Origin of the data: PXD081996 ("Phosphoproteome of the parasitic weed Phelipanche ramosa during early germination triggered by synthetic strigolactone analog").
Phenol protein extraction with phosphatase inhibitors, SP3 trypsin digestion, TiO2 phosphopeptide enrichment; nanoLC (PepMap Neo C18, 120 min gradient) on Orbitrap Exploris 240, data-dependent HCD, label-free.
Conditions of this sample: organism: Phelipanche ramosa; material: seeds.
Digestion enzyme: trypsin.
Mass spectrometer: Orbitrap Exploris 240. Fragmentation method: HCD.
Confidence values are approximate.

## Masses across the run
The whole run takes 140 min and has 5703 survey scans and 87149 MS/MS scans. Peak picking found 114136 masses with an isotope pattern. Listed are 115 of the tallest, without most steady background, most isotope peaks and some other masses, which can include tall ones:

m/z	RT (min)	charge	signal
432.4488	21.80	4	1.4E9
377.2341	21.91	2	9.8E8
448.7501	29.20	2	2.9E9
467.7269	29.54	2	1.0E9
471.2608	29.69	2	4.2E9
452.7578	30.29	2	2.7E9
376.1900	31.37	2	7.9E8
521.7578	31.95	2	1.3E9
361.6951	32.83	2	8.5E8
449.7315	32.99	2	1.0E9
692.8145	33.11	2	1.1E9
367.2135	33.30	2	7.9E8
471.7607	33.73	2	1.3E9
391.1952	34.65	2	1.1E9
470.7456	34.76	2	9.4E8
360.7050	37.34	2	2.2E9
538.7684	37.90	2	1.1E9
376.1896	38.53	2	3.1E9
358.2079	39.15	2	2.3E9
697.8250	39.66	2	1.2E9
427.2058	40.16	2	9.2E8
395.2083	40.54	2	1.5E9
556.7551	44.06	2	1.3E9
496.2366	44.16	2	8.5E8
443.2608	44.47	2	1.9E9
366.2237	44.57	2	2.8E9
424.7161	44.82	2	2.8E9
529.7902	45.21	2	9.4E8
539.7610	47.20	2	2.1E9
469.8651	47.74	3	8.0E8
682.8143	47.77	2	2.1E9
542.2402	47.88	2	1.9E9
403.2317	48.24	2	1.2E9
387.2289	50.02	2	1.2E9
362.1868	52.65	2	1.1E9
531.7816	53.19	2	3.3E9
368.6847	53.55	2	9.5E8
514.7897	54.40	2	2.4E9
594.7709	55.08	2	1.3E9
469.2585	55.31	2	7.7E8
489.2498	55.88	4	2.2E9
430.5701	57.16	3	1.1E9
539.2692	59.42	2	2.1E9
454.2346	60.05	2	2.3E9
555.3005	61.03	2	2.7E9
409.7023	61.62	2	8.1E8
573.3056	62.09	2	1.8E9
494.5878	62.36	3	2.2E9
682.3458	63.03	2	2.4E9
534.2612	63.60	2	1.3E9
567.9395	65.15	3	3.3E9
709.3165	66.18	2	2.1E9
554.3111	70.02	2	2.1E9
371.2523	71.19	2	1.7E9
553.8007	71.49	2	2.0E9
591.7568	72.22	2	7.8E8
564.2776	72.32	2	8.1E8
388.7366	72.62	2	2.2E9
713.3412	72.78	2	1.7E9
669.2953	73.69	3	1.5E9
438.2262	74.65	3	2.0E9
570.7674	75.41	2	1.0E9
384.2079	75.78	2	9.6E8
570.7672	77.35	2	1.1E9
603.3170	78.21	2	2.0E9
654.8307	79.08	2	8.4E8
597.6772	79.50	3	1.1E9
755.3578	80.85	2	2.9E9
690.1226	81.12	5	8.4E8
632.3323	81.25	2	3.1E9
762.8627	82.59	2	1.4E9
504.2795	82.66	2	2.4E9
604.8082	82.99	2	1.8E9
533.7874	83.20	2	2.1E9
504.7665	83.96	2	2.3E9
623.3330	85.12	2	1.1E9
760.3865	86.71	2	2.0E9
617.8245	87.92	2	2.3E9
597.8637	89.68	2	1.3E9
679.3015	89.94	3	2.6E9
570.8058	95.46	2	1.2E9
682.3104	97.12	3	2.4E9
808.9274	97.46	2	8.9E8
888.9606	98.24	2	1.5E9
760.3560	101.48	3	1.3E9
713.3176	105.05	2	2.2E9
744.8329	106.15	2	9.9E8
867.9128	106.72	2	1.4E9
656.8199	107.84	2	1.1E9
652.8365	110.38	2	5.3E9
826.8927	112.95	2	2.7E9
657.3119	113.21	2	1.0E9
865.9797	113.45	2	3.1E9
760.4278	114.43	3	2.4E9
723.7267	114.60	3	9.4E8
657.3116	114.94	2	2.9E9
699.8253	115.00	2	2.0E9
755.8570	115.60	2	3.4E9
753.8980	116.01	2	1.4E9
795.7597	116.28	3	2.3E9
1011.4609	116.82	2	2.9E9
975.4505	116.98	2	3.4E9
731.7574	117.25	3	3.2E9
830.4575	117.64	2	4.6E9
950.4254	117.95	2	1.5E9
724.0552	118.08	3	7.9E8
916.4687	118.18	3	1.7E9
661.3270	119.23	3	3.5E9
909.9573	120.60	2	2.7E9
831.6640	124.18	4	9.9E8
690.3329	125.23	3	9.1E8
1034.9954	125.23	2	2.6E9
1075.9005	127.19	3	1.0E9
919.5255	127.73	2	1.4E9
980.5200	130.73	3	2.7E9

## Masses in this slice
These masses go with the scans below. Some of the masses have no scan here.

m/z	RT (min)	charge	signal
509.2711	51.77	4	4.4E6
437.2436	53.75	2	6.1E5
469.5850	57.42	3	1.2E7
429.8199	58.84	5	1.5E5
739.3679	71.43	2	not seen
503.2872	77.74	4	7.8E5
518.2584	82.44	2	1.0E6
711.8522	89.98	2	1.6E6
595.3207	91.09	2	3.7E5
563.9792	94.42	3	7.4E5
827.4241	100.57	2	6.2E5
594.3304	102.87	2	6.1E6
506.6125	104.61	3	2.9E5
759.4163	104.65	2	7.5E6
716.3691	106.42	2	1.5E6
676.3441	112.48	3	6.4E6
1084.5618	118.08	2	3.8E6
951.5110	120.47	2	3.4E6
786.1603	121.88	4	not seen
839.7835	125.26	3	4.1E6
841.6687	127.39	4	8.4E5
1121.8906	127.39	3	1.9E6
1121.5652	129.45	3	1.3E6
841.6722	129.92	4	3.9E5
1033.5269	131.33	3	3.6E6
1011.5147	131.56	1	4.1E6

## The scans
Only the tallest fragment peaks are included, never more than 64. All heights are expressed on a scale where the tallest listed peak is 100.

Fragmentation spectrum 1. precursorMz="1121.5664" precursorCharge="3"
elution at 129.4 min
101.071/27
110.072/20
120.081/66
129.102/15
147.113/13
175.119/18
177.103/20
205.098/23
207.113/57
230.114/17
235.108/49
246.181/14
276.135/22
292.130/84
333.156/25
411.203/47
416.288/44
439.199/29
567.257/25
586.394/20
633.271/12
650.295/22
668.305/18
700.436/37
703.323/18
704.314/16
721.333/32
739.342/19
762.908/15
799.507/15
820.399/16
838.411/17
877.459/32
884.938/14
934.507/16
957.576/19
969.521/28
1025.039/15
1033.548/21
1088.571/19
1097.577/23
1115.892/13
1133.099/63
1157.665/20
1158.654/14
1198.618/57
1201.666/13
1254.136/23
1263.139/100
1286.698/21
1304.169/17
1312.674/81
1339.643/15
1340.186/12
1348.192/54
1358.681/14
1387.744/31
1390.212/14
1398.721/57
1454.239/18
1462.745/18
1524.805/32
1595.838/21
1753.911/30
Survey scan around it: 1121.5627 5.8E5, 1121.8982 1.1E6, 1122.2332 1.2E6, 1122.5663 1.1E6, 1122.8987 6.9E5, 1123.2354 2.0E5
Assignments: {"1263.139": "y25^2+", "292.130": "b3", "1312.674": "y26^2+", "120.081": "imm(F)", "1133.099": "y23^2+", "1198.618": "y24^2+", "207.113": "a2", "1398.721": "y28^2+", "1348.192": "y27^2+", "235.108": "b2", "411.203": "a4", "416.288": "y4", "700.436": "y7", "721.333": "b7-H2O", "439.199": "b4", "101.071": "imm(Q)", "333.156": "internal GFQ", "567.257": "b5", "205.098": "internal FG", "1097.577": "y22^2+", "1254.136": "y25-H2O^2+", "276.135": "internal FQ", "650.295": "b6-H2O", "1286.698": "y13", "586.394": "y6", "177.103": "internal FG-CO", "1157.665": "y12", "110.072": "imm(H)", "739.342": "b7", "957.576": "y10", "1088.571": "y22-H2O^2+", "1454.239": "y29-NH3^2+", "1462.745": "y29^2+", "668.305": "b6", "838.411": "b8", "1304.169": "y26-NH3^2+", "230.114": "internal QT", "820.399": "b8-H2O", "799.507": "y8", "129.102": "y1-H2O", "1390.212": "y28-NH3^2+", "246.181": "y2", "147.113": "y1", "1115.892": "p-NH3^3+"}
Call: SFGFQTAVEMAQ(+0.98)EAISAAHVEAESAVNGIGLVK
Estimated probability: 0.50

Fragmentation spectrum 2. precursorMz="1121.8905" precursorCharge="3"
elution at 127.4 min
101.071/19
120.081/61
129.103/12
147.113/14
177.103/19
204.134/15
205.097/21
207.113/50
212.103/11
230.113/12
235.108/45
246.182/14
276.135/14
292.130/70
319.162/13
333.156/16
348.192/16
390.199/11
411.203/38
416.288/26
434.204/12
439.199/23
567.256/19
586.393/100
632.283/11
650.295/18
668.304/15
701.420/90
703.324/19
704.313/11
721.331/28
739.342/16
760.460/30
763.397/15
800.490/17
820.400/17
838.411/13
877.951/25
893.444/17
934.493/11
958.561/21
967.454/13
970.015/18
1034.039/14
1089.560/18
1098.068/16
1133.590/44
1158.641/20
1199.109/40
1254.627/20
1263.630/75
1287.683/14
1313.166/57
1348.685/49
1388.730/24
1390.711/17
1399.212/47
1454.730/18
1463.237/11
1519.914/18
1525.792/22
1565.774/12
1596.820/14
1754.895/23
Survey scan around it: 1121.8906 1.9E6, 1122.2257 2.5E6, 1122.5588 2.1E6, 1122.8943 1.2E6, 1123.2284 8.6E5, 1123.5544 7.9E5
Assignments: {"586.393": "y6", "701.420": "y7", "292.130": "b3", "120.081": "imm(F)", "207.113": "a2", "235.108": "b2", "411.203": "a4", "721.331": "b7-H2O", "416.288": "y4", "439.199": "b4", "205.097": "internal FG", "958.561": "y10", "1158.641": "y12", "1254.627": "y25-NH3^2+", "567.256": "b5", "177.103": "internal FG-CO", "101.071": "imm(Q)", "650.295": "b6-H2O", "800.490": "y8", "820.400": "b8-H2O", "739.342": "b7", "333.156": "internal GFQ", "668.304": "b6", "276.135": "internal FQ", "1287.683": "y13", "246.182": "y2", "147.113": "y1", "967.454": "b9", "838.411": "b8", "230.113": "internal QT", "434.204": "internal GFQT", "129.103": "y1-H2O", "212.103": "internal QT-H2O"}
Call: SFGFQTAVEMAQEAISAAHVEAESAVN(+0.98)GIGLVK with an M+1 precursor
Estimated probability: 0.90

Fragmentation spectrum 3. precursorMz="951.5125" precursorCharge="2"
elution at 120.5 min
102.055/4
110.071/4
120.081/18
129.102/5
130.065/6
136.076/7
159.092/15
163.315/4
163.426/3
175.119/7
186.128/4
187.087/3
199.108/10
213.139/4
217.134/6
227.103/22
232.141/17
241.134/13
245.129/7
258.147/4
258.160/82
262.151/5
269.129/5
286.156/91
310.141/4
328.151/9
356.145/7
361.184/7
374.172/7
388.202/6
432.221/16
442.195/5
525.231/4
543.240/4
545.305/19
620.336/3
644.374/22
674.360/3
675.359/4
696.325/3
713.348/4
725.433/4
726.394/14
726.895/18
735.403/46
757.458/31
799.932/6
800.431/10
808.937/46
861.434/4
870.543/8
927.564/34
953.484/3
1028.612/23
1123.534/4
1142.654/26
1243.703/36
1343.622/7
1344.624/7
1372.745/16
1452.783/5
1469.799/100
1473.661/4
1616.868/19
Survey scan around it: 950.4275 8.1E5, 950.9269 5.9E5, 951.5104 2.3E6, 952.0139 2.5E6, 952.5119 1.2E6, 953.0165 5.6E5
Assignments: {"1469.799": "y14", "286.156": "b2", "258.160": "a2", "808.937": "y15^2+", "735.403": "y14^2+", "1243.703": "y12", "927.564": "y9", "757.458": "y7", "1142.654": "y11", "1028.612": "y10", "644.374": "y6", "227.103": "internal PE", "1616.868": "y15", "545.305": "y5", "726.895": "y14-NH3^2+", "120.081": "imm(F)", "232.141": "y2", "1372.745": "y13", "432.221": "y4", "159.092": "imm(W)", "726.394": "y14-H2O^2+", "800.431": "y15-NH3^2+", "199.108": "internal PE-CO", "328.151": "internal PET", "870.543": "y8", "374.172": "internal FPE", "175.119": "y1", "245.129": "internal FP", "361.184": "y3", "799.932": "y15-H2O^2+", "217.134": "internal FP-CO", "442.195": "internal PETN", "1452.783": "b13-H2O", "310.141": "internal PET-H2O", "543.240": "internal PETNT", "102.055": "imm(E)"}
Call: WVFPETNTGIIVLAEGR
Estimated probability: 0.99

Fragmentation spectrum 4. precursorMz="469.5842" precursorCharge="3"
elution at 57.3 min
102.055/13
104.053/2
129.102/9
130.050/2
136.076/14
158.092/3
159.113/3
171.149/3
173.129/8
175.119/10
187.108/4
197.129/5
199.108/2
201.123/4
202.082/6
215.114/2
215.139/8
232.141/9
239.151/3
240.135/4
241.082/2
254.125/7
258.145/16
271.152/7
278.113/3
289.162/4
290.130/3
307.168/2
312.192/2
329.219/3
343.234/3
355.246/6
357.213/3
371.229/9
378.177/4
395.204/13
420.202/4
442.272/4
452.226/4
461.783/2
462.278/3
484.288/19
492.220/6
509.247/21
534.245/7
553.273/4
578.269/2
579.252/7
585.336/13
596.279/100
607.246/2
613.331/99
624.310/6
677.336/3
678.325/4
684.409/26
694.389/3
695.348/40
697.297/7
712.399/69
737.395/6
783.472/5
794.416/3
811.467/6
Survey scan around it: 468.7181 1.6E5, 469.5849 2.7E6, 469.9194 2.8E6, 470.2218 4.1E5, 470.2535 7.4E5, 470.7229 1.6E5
Assignments: no ion series assigned
Call: none found

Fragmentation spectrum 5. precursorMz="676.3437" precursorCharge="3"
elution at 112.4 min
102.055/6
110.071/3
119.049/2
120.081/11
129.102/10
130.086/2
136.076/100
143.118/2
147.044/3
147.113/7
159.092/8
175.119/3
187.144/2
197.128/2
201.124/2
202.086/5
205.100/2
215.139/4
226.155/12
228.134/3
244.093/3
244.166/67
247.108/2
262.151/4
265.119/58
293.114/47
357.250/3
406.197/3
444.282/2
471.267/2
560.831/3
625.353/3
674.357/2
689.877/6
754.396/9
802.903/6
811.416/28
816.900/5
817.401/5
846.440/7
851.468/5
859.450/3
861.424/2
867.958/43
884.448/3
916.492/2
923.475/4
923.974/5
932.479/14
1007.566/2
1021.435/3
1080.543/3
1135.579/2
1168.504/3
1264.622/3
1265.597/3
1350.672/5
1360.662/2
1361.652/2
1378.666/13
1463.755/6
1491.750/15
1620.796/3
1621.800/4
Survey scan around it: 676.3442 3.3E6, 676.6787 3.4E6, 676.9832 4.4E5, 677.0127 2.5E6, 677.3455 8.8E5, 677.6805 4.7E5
Assignments: no ion series assigned
Call: no reliable match

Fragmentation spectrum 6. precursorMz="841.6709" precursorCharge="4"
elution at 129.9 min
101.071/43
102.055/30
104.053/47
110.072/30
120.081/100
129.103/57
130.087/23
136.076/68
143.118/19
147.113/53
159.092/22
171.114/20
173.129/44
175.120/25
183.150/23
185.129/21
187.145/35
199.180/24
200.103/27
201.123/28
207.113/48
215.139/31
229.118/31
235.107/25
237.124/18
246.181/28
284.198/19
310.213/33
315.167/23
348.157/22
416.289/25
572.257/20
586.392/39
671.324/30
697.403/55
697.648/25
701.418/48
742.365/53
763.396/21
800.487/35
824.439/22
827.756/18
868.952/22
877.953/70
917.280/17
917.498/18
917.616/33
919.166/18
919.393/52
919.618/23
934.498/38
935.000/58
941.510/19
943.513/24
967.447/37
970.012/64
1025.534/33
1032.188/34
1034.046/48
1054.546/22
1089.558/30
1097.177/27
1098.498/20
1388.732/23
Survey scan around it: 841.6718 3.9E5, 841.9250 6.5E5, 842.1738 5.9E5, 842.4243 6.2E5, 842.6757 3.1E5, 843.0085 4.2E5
Assignments: {"120.081": "imm(F)", "129.103": "y1-H2O", "147.113": "y1", "701.418": "y7", "207.113": "a2", "104.053": "imm(M)", "101.071": "imm(Q)", "586.392": "y6", "967.447": "b9", "800.487": "y8", "110.072": "imm(H)", "102.055": "imm(E)", "246.181": "y2", "416.289": "y4", "235.107": "b2", "130.087": "y1-NH3", "824.439": "y17-H2O^2+", "1098.498": "b10", "284.198": "internal IGL"}
Call: SFGFQTAVEMAQEAISAAHVEAESAVN(+0.98)GIGLVK with an M+1 precursor
Estimated probability: 0.90

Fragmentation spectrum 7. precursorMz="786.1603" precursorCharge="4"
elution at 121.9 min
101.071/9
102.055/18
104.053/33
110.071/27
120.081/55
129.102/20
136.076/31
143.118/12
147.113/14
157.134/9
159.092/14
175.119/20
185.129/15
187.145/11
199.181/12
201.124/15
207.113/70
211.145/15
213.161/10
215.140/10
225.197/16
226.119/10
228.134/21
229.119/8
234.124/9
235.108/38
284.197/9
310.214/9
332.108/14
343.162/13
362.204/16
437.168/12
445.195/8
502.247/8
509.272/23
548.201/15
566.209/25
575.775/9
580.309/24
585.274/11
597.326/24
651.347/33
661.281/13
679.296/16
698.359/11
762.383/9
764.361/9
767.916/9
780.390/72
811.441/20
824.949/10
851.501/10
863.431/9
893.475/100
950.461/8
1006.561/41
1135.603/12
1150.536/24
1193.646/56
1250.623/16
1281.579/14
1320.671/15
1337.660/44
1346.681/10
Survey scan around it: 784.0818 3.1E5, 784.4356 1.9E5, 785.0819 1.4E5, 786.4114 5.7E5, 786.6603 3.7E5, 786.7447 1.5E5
Assignments: {"1193.646": "y10", "120.081": "imm(F)", "104.053": "imm(M)", "110.071": "imm(H)", "597.326": "y10^2+", "811.441": "y7", "175.119": "y1", "102.055": "imm(E)", "1281.579": "b13", "159.092": "imm(W)", "343.162": "internal NLD", "698.359": "y6", "585.274": "y5", "226.119": "b3-NH3", "824.949": "y14^2+", "284.197": "internal ILG", "767.916": "y13^2+"}
Call: KGGAFTGEVSAEM(+15.99)LVNLDIPWVILGHSER
Estimated probability: 0.90

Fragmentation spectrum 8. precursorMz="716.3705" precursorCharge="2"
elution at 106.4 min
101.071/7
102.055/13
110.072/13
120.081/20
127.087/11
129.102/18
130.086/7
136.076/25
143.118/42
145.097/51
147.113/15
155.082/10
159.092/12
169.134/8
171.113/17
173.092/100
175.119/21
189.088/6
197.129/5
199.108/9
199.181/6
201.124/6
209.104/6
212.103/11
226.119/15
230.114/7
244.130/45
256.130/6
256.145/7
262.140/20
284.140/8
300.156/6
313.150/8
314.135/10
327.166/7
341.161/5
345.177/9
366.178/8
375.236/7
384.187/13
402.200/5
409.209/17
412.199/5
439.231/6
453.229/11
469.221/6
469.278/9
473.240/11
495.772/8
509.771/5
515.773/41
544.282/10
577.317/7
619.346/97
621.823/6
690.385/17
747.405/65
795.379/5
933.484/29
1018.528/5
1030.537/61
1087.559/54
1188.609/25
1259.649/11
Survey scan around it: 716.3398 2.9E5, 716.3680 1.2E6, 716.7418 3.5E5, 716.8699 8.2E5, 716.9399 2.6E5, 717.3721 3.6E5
Assignments: {"173.092": "b2", "619.346": "y5", "747.405": "y7", "1030.537": "y9", "1087.559": "y10", "145.097": "a2", "244.130": "b3", "515.773": "y9^2+", "933.484": "y8", "1188.609": "y11", "262.140": "y2", "120.081": "imm(F)", "129.102": "y1-H2O", "409.209": "y3", "690.385": "y6", "147.113": "y1", "226.119": "b3-H2O", "384.187": "b5-H2O", "159.092": "imm(W)", "473.240": "internal PLFD", "1259.649": "y12", "212.103": "internal ATG-H2O", "544.282": "y10^2+", "155.082": "b2-H2O", "345.177": "b4", "284.140": "internal PW", "327.166": "b4-H2O", "256.145": "internal PW-CO", "230.114": "internal ATG", "130.086": "y1-NH3", "256.130": "internal TGP", "412.199": "internal PWGA", "402.200": "b5", "341.161": "internal GPW", "795.379": "b9-H2O"}
Call: TAATGPWGAPLFDK
Estimated probability: 0.99

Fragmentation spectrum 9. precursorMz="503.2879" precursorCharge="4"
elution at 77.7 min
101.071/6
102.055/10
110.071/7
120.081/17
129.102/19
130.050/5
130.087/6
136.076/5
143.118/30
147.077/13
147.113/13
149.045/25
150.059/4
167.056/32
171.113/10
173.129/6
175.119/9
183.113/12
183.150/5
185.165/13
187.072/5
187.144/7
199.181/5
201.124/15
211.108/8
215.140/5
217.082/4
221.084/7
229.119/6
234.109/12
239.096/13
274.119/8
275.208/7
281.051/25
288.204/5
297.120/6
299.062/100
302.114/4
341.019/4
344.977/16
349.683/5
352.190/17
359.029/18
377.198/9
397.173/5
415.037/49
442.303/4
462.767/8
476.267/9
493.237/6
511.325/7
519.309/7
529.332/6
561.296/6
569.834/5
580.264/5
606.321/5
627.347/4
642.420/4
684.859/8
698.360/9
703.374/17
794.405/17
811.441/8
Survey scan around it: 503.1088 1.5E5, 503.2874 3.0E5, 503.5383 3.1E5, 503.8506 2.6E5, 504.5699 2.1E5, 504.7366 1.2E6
Assignments: no ion series assigned
Call: no peptide assigned

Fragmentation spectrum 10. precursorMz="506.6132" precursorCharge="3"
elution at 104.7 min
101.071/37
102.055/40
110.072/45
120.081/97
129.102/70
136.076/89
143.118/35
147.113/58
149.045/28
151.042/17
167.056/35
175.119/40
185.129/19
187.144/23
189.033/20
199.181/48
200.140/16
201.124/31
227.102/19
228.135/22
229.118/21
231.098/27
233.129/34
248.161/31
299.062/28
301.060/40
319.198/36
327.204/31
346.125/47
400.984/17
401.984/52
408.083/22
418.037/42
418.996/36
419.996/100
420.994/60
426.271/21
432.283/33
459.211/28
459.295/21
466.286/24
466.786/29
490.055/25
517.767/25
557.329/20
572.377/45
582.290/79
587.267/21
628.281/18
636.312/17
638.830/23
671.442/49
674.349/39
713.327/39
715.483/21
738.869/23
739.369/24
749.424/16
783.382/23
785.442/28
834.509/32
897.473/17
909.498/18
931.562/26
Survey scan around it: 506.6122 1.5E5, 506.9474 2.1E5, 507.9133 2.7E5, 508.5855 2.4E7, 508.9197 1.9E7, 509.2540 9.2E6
Assignments: {"136.076": "imm(Y)", "129.102": "y1-H2O", "147.113": "y1", "671.442": "y6", "346.125": "b3", "572.377": "y5", "102.055": "imm(E)", "101.071": "imm(Q)", "834.509": "y7", "327.204": "internal VLN", "459.211": "b4", "231.098": "b2", "931.562": "y8", "466.286": "y8^2+", "426.271": "internal VLNV", "587.267": "b5", "459.295": "y4"}
Call: TEDLQPYVLNVVK
Estimated probability: 0.99

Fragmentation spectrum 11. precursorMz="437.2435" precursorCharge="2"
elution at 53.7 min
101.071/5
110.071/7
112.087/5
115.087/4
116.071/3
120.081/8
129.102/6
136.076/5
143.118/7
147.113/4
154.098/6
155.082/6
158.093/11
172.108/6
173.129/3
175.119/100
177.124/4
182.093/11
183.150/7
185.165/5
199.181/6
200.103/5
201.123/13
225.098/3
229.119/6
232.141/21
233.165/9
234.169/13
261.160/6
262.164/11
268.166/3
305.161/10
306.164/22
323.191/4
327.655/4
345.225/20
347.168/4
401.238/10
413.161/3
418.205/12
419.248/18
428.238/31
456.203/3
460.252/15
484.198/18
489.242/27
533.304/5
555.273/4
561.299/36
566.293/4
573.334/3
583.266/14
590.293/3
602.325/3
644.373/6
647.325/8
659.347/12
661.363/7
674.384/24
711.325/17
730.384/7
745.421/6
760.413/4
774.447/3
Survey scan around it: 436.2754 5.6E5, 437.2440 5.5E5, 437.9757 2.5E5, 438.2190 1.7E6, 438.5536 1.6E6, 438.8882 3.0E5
Assignments: {"175.119": "y1", "561.299": "y5", "428.238": "p-H2O^2+", "674.384": "y6", "345.225": "y3", "460.252": "y4", "182.093": "b2-H2O", "158.093": "y1-NH3", "172.108": "a2", "745.421": "y7", "101.071": "a1", "200.103": "b2", "112.087": "imm(R-NH3)"}
Call: QAITDGLR
Estimated probability: 0.99

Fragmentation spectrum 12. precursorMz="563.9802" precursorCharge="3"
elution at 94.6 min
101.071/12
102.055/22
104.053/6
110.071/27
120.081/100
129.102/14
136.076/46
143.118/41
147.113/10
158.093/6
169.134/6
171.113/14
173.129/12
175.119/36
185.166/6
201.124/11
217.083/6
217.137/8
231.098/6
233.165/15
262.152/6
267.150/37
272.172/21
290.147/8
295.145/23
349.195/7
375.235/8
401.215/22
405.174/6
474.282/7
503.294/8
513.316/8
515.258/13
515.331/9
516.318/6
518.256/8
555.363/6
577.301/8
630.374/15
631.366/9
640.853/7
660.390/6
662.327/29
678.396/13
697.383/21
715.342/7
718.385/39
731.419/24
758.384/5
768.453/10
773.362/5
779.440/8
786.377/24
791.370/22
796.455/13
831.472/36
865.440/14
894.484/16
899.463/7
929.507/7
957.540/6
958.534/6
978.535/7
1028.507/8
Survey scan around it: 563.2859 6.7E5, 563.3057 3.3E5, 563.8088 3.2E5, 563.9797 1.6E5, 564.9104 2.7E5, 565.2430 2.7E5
Assignments: {"136.076": "imm(Y)", "175.119": "y1", "731.419": "y6", "697.383": "b6", "894.484": "y7", "630.374": "y5", "796.455": "b7", "101.071": "imm(Q)", "768.453": "a7", "217.137": "a2", "474.282": "y3", "349.195": "b6^2+", "104.053": "imm(M)", "158.093": "y1-NH3"}
Call: IMRPAQVYTGVWLR
Estimated probability: 0.99

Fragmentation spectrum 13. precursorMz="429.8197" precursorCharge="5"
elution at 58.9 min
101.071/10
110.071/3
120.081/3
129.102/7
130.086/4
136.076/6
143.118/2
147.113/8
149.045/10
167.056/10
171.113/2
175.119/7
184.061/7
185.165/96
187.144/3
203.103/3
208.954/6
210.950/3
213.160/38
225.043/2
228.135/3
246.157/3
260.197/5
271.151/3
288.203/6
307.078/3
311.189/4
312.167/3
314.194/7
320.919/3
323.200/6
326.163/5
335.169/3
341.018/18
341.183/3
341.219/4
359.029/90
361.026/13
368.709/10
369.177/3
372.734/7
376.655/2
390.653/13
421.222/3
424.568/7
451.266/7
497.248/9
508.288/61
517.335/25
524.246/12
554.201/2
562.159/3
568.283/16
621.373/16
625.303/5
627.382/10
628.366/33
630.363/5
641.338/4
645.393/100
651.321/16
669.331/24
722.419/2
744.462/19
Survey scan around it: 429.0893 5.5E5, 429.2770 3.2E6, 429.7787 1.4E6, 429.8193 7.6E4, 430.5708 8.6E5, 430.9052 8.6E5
Assignments: no ion series assigned
Call: no peptide assigned

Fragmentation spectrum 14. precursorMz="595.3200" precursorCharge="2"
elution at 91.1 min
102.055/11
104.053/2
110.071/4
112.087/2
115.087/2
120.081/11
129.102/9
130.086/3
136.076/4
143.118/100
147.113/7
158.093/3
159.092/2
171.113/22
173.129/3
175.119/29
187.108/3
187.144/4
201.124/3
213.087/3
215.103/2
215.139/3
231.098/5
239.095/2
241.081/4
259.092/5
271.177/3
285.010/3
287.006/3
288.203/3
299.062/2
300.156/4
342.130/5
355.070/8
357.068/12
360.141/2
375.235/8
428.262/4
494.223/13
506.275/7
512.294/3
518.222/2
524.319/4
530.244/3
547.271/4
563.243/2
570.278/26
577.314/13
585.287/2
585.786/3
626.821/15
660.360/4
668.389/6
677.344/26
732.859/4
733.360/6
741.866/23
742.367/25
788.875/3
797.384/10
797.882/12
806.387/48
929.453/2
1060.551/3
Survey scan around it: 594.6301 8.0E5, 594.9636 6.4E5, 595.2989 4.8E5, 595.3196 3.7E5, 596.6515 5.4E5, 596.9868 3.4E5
Assignments: {"129.102": "y1-H2O", "147.113": "y1", "547.271": "y5", "660.360": "y6", "187.108": "a2", "530.244": "y5-NH3", "130.086": "y1-NH3", "215.103": "b2", "360.141": "y3-NH3"}
Call: VDTTILGLDDK
Estimated probability: 0.90

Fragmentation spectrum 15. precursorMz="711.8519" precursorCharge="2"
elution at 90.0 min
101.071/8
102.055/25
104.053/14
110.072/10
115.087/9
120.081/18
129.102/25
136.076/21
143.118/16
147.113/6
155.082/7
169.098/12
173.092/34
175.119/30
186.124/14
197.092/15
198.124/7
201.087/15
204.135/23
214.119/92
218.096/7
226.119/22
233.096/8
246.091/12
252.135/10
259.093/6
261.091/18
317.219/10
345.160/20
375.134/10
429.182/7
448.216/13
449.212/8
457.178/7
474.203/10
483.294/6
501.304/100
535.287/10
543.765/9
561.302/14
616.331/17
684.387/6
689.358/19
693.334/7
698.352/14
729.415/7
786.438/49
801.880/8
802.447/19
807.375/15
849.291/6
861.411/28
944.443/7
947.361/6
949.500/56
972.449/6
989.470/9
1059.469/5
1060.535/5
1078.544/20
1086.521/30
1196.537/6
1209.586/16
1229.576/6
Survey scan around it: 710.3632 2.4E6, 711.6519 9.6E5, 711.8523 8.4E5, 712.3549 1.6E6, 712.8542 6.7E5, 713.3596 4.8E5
Assignments: {"501.304": "y5", "214.119": "b2", "949.500": "y9", "786.438": "y8", "129.102": "y1-H2O", "102.055": "imm(E)", "204.135": "y2", "136.076": "imm(Y)", "1078.544": "y10", "345.160": "b3", "261.091": "internal ME", "616.331": "y6", "1209.586": "y11", "807.375": "b7", "197.092": "b2-NH3", "186.124": "a2", "104.053": "imm(M)", "246.091": "internal NM", "375.134": "internal NME", "474.203": "b4", "233.096": "internal ME-CO", "457.178": "b4-NH3", "218.096": "internal NM-CO", "729.415": "y7", "483.294": "y5-H2O", "147.113": "y1", "1060.535": "y10-H2O"}
Call: VNMEYGLDPTVGK
Estimated probability: 0.99

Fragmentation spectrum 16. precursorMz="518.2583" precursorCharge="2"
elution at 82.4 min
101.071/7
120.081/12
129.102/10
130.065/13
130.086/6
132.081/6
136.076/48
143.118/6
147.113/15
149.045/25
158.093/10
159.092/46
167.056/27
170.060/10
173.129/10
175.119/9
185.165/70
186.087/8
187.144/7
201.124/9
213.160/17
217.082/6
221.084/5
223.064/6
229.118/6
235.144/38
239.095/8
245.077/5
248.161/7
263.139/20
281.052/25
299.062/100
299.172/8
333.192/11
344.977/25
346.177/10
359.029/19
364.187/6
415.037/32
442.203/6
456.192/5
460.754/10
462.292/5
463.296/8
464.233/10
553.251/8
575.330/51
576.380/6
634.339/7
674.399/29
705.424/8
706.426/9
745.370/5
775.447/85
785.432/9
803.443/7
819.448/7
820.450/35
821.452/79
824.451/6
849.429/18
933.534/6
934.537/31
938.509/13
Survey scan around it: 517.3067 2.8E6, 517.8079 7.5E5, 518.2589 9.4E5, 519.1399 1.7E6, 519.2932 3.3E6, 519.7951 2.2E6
Assignments: {"159.092": "imm(W)", "849.429": "y7", "147.113": "y1", "333.192": "y2", "129.102": "y1-H2O", "464.233": "y3", "634.339": "y5", "101.071": "imm(Q)", "130.086": "y1-NH3", "745.370": "y6-NH3", "456.192": "b4-NH3"}
Call: WSQAVMWK
Estimated probability: 0.90

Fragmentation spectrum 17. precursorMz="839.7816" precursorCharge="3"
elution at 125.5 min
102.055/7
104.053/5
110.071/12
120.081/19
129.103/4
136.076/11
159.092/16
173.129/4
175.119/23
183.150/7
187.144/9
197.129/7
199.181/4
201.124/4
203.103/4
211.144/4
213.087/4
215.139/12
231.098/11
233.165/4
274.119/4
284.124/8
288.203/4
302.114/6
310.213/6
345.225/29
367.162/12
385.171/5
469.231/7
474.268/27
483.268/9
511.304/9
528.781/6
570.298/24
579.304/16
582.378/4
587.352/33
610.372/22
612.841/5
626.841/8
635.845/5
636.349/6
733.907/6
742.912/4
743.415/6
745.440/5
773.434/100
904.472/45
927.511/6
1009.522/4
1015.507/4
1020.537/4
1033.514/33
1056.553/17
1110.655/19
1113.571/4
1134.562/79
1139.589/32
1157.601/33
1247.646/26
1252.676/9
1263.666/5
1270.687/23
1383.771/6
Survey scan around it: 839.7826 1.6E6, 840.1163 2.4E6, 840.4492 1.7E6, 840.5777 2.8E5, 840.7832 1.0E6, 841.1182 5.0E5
Assignments: {"773.434": "b6", "1134.562": "y9", "904.472": "y7", "1033.514": "y8", "587.352": "y5", "1157.601": "b10", "1139.589": "b10-H2O", "345.225": "y3", "474.268": "y4", "1247.646": "y10", "570.298": "b10-H2O^2+", "175.119": "y1", "1270.687": "b11", "610.372": "b5", "120.081": "imm(F)", "1056.553": "b9", "579.304": "b10^2+", "159.092": "imm(W)", "110.071": "imm(H)", "215.139": "internal TL", "231.098": "internal ET", "136.076": "imm(Y)", "187.144": "internal TL-CO", "511.304": "b4", "1252.676": "b11-H2O", "284.124": "internal PGE", "626.841": "b11-H2O^2+", "102.055": "imm(E)", "197.129": "internal TL-H2O", "1383.771": "b12", "743.415": "b13^2+ isotope", "733.907": "b13-H2O^2+", "927.511": "b8", "636.349": "b11^2+ isotope", "528.781": "b9^2+", "635.845": "b11^2+", "745.440": "a6", "104.053": "imm(M)", "385.171": "internal PGET", "1015.507": "y8-H2O", "203.103": "internal ET-CO", "742.912": "b13^2+", "582.378": "a5", "288.203": "y2", "213.087": "internal ET-H2O", "233.165": "a2"}
Call: FLLHVYPGETLITEMWLEGLR
Estimated probability: 0.99

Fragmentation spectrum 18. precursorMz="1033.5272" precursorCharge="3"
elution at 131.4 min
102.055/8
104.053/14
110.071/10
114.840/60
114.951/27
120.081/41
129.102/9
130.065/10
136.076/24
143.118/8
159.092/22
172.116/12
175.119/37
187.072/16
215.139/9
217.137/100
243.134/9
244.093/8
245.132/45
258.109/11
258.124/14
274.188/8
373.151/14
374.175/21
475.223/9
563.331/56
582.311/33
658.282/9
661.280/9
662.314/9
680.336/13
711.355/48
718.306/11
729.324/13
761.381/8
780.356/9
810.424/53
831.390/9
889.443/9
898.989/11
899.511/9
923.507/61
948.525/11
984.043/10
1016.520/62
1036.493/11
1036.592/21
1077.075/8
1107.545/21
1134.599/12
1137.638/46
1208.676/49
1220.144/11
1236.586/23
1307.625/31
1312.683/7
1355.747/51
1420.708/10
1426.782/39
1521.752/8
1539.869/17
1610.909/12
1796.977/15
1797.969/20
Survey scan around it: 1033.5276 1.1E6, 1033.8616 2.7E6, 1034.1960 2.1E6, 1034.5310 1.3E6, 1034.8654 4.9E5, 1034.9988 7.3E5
Assignments: no ion series assigned
Call: no confident match

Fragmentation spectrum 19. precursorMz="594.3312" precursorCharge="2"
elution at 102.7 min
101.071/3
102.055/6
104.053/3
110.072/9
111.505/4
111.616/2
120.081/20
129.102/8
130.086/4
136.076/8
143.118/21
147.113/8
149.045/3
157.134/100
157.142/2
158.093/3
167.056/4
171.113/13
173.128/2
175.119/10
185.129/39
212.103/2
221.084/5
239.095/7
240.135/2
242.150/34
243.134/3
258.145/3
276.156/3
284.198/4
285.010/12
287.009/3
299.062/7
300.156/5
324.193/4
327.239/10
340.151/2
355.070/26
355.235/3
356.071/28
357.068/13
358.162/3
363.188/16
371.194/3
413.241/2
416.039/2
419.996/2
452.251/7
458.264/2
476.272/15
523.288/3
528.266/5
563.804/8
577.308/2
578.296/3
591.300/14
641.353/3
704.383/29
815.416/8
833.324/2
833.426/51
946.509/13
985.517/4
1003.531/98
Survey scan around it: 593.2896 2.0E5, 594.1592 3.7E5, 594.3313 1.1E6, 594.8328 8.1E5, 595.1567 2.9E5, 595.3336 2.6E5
Assignments: {"157.134": "a2", "1003.531": "y9", "833.426": "y7", "185.129": "b2", "242.150": "b3", "704.383": "y6", "143.118": "internal LG-CO", "363.188": "y3", "476.272": "y4", "591.300": "y5", "171.113": "internal LG", "946.509": "y8", "327.239": "a4", "129.102": "y1-H2O", "147.113": "y1", "815.416": "y7-H2O", "102.055": "imm(E)", "300.156": "internal GLE", "985.517": "y9-H2O", "284.198": "internal LGL", "130.086": "y1-NH3", "258.145": "y2-H2O", "276.156": "y2", "358.162": "internal ELD", "243.134": "internal LE", "355.235": "b4", "413.241": "internal LGLE", "458.264": "y4-H2O", "340.151": "internal ELD-H2O"}
Call: ALGLELDLSEK
Estimated probability: 0.99

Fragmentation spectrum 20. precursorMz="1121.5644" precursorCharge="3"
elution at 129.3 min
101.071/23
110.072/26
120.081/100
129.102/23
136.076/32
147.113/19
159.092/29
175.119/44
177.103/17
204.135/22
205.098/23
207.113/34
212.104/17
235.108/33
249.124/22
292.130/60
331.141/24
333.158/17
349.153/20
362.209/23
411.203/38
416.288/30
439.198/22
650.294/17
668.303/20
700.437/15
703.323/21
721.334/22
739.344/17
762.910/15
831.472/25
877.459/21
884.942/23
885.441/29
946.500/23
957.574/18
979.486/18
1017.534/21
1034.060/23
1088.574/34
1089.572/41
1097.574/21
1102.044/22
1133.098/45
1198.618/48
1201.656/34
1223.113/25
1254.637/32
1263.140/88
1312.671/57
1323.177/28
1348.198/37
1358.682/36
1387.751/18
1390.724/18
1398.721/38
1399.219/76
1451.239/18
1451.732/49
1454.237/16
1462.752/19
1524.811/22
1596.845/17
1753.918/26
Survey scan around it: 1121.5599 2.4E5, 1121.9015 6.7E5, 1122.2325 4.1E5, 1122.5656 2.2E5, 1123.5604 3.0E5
Assignments: {"120.081": "imm(F)", "1263.140": "y25^2+", "1399.219": "y28^2+ isotope", "292.130": "b3", "1312.671": "y26^2+", "1198.618": "y24^2+", "1133.098": "y23^2+", "1398.721": "y28^2+", "411.203": "a4", "1348.198": "y27^2+", "207.113": "a2", "1088.574": "y22-H2O^2+", "235.108": "b2", "1254.637": "y25-NH3^2+", "416.288": "y4", "110.072": "imm(H)", "205.098": "internal FG", "101.071": "imm(Q)", "129.102": "y1-H2O", "439.198": "b4", "721.334": "b7-H2O", "1097.574": "y22^2+", "668.303": "b6", "147.113": "y1", "1462.752": "y29^2+", "957.574": "y10", "739.344": "b7", "333.158": "internal GFQ", "177.103": "internal FG-CO", "650.294": "b6-H2O", "1454.237": "y29-NH3^2+", "700.437": "y7"}
Call: SFGFQTAVEMAQ(+0.98)EAISAAHVEAESAVNGIGLVK
Estimated probability: 0.75

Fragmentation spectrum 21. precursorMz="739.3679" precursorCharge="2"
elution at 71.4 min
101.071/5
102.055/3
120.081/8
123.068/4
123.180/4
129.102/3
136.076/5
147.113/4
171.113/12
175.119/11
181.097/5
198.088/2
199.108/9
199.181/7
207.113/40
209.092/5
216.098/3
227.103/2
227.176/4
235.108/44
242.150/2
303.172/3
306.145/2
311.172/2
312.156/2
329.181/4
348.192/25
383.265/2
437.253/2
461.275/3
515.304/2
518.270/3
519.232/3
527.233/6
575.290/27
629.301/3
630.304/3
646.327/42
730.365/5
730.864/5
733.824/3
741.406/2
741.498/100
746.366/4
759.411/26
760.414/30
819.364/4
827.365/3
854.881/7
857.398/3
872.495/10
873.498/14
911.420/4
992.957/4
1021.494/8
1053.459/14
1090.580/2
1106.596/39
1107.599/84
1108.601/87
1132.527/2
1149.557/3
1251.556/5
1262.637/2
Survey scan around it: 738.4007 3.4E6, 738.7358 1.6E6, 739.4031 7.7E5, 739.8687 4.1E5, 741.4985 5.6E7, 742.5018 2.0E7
Assignments: {"1021.494": "y8", "120.081": "imm(F)", "730.864": "p-H2O^2+ isotope", "730.365": "p-H2O^2+", "101.071": "a1", "746.366": "y6", "147.113": "y1", "329.181": "b3", "216.098": "b2", "129.102": "y1-H2O", "1149.557": "y9", "857.398": "y7-NH3", "102.055": "imm(E)", "1132.527": "y9-NH3", "198.088": "b2-H2O", "312.156": "b3-NH3", "311.172": "b3-H2O", "1262.637": "y10"}
Call: QSLQFQNLNEEK
Estimated probability: 0.90

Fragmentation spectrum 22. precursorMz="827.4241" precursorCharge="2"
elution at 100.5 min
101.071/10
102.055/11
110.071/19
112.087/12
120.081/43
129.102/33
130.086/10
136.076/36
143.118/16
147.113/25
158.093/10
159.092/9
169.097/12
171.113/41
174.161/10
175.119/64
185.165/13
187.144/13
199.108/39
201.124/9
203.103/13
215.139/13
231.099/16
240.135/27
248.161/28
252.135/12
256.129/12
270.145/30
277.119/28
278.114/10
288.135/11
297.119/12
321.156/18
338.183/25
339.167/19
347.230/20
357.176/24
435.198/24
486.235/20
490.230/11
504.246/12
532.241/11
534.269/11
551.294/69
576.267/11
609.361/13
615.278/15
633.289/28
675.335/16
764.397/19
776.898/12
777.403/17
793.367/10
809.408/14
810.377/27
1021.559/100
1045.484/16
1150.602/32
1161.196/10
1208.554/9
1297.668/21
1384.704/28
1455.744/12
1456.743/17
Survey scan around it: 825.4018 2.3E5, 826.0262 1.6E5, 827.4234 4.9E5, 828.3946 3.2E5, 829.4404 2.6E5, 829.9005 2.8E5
Assignments: {"1021.559": "y9", "120.081": "imm(F)", "171.113": "a2", "199.108": "b2", "136.076": "imm(Y)", "129.102": "y1-H2O", "1150.602": "y10", "270.145": "b3", "277.119": "internal FE", "248.161": "y2", "633.289": "b6", "1384.704": "y12", "147.113": "y1", "357.176": "b4", "1297.668": "y11", "347.230": "y3", "486.235": "b5-H2O", "339.167": "b4-H2O", "777.403": "y14^2+ isotope", "1456.743": "y13 isotope", "1045.484": "b10", "675.335": "internal PSIDYV", "615.278": "b6-H2O", "609.361": "y5", "776.898": "y14^2+", "1455.744": "y13", "252.135": "b3-H2O", "504.246": "b5", "169.097": "internal PA", "256.129": "internal PAS", "532.241": "internal PASFE", "102.055": "imm(E)", "576.267": "internal PSIDY", "130.086": "y1-NH3", "1208.554": "b11", "201.124": "internal SI"}
Call: TPASFEPSIDYVVTK
Estimated probability: 0.99

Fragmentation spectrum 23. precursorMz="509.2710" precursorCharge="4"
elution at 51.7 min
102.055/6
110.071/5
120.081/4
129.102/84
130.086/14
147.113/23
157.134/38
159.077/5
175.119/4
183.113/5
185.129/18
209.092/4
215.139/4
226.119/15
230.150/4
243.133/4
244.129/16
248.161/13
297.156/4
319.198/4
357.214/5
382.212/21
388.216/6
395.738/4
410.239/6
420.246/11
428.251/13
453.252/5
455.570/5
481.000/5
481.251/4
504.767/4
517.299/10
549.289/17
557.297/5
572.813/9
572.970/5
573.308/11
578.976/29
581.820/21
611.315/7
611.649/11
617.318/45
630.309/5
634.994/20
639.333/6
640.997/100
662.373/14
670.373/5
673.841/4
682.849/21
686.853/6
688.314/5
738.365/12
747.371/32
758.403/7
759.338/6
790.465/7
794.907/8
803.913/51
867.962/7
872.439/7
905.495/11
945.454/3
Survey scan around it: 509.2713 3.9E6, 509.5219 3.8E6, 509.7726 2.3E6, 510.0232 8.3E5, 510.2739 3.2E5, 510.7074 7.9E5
Assignments: {"640.997": "y17^3+", "129.102": "y1-H2O", "803.913": "y14^2+", "617.318": "y16^3+", "157.134": "a2", "747.371": "y13^2+", "578.976": "y15^3+", "147.113": "y1", "581.820": "y10^2+", "682.849": "y12^2+", "185.129": "b2", "549.289": "y5", "244.129": "internal DK", "130.086": "y1-NH3", "662.373": "y6", "248.161": "y2", "428.251": "b4", "738.365": "y13-H2O^2+", "420.246": "y4", "905.495": "y8", "573.308": "y10-NH3^2+", "517.299": "y9^2+", "572.813": "y10-H2O^2+", "794.907": "y14-H2O^2+", "790.465": "y7", "872.439": "b8", "867.962": "y15^2+", "388.216": "y10^3+", "102.055": "imm(E)", "686.853": "b12^2+", "639.333": "y11^2+", "410.239": "b4-H2O", "481.000": "y17^4+", "453.252": "y8^2+", "455.570": "y12^3+", "357.214": "internal DKL", "670.373": "b6", "481.251": "y17^4+ isotope", "230.150": "y2-H2O", "319.198": "y3", "504.767": "p-H2O^4+", "215.139": "internal LE-CO", "673.841": "y12-H2O^2+", "395.738": "y7^2+", "243.133": "internal LE"}
Call: LADKLESDEKDKIETATK
Estimated probability: 0.75

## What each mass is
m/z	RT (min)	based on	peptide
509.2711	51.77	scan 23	LADKLESDEKDKIETATK (uncertain)
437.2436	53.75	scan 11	QAITDGLR
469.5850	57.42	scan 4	not assigned
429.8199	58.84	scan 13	not assigned
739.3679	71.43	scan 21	QSLQFQNLNEEK
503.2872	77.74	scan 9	not assigned
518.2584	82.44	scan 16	WSQAVMWK
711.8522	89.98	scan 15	VNMEYGLDPTVGK
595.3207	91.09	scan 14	VDTTILGLDDK
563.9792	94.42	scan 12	IMRPAQVYTGVWLR
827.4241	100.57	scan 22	TPASFEPSIDYVVTK
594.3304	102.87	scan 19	ALGLELDLSEK
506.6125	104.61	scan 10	TEDLQPYVLNVVK
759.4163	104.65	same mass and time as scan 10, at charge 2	TEDLQPYVLNVVK
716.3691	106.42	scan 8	TAATGPWGAPLFDK
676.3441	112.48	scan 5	not assigned
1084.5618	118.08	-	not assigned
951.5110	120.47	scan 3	WVFPETNTGIIVLAEGR
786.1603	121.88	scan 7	KGGAFTGEVSAEM(+15.99)LVNLDIPWVILGHSER
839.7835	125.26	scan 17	FLLHVYPGETLITEMWLEGLR
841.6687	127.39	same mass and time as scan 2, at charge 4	SFGFQTAVEMAQEAISAAHVEAESAVN(+0.98)GIGLVK with an M+1 precursor
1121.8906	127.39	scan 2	SFGFQTAVEMAQEAISAAHVEAESAVN(+0.98)GIGLVK with an M+1 precursor
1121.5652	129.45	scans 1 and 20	SFGFQTAVEMAQ(+0.98)EAISAAHVEAESAVNGIGLVK (uncertain)
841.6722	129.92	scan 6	SFGFQTAVEMAQEAISAAHVEAESAVN(+0.98)GIGLVK with an M+1 precursor
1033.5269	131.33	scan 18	not assigned
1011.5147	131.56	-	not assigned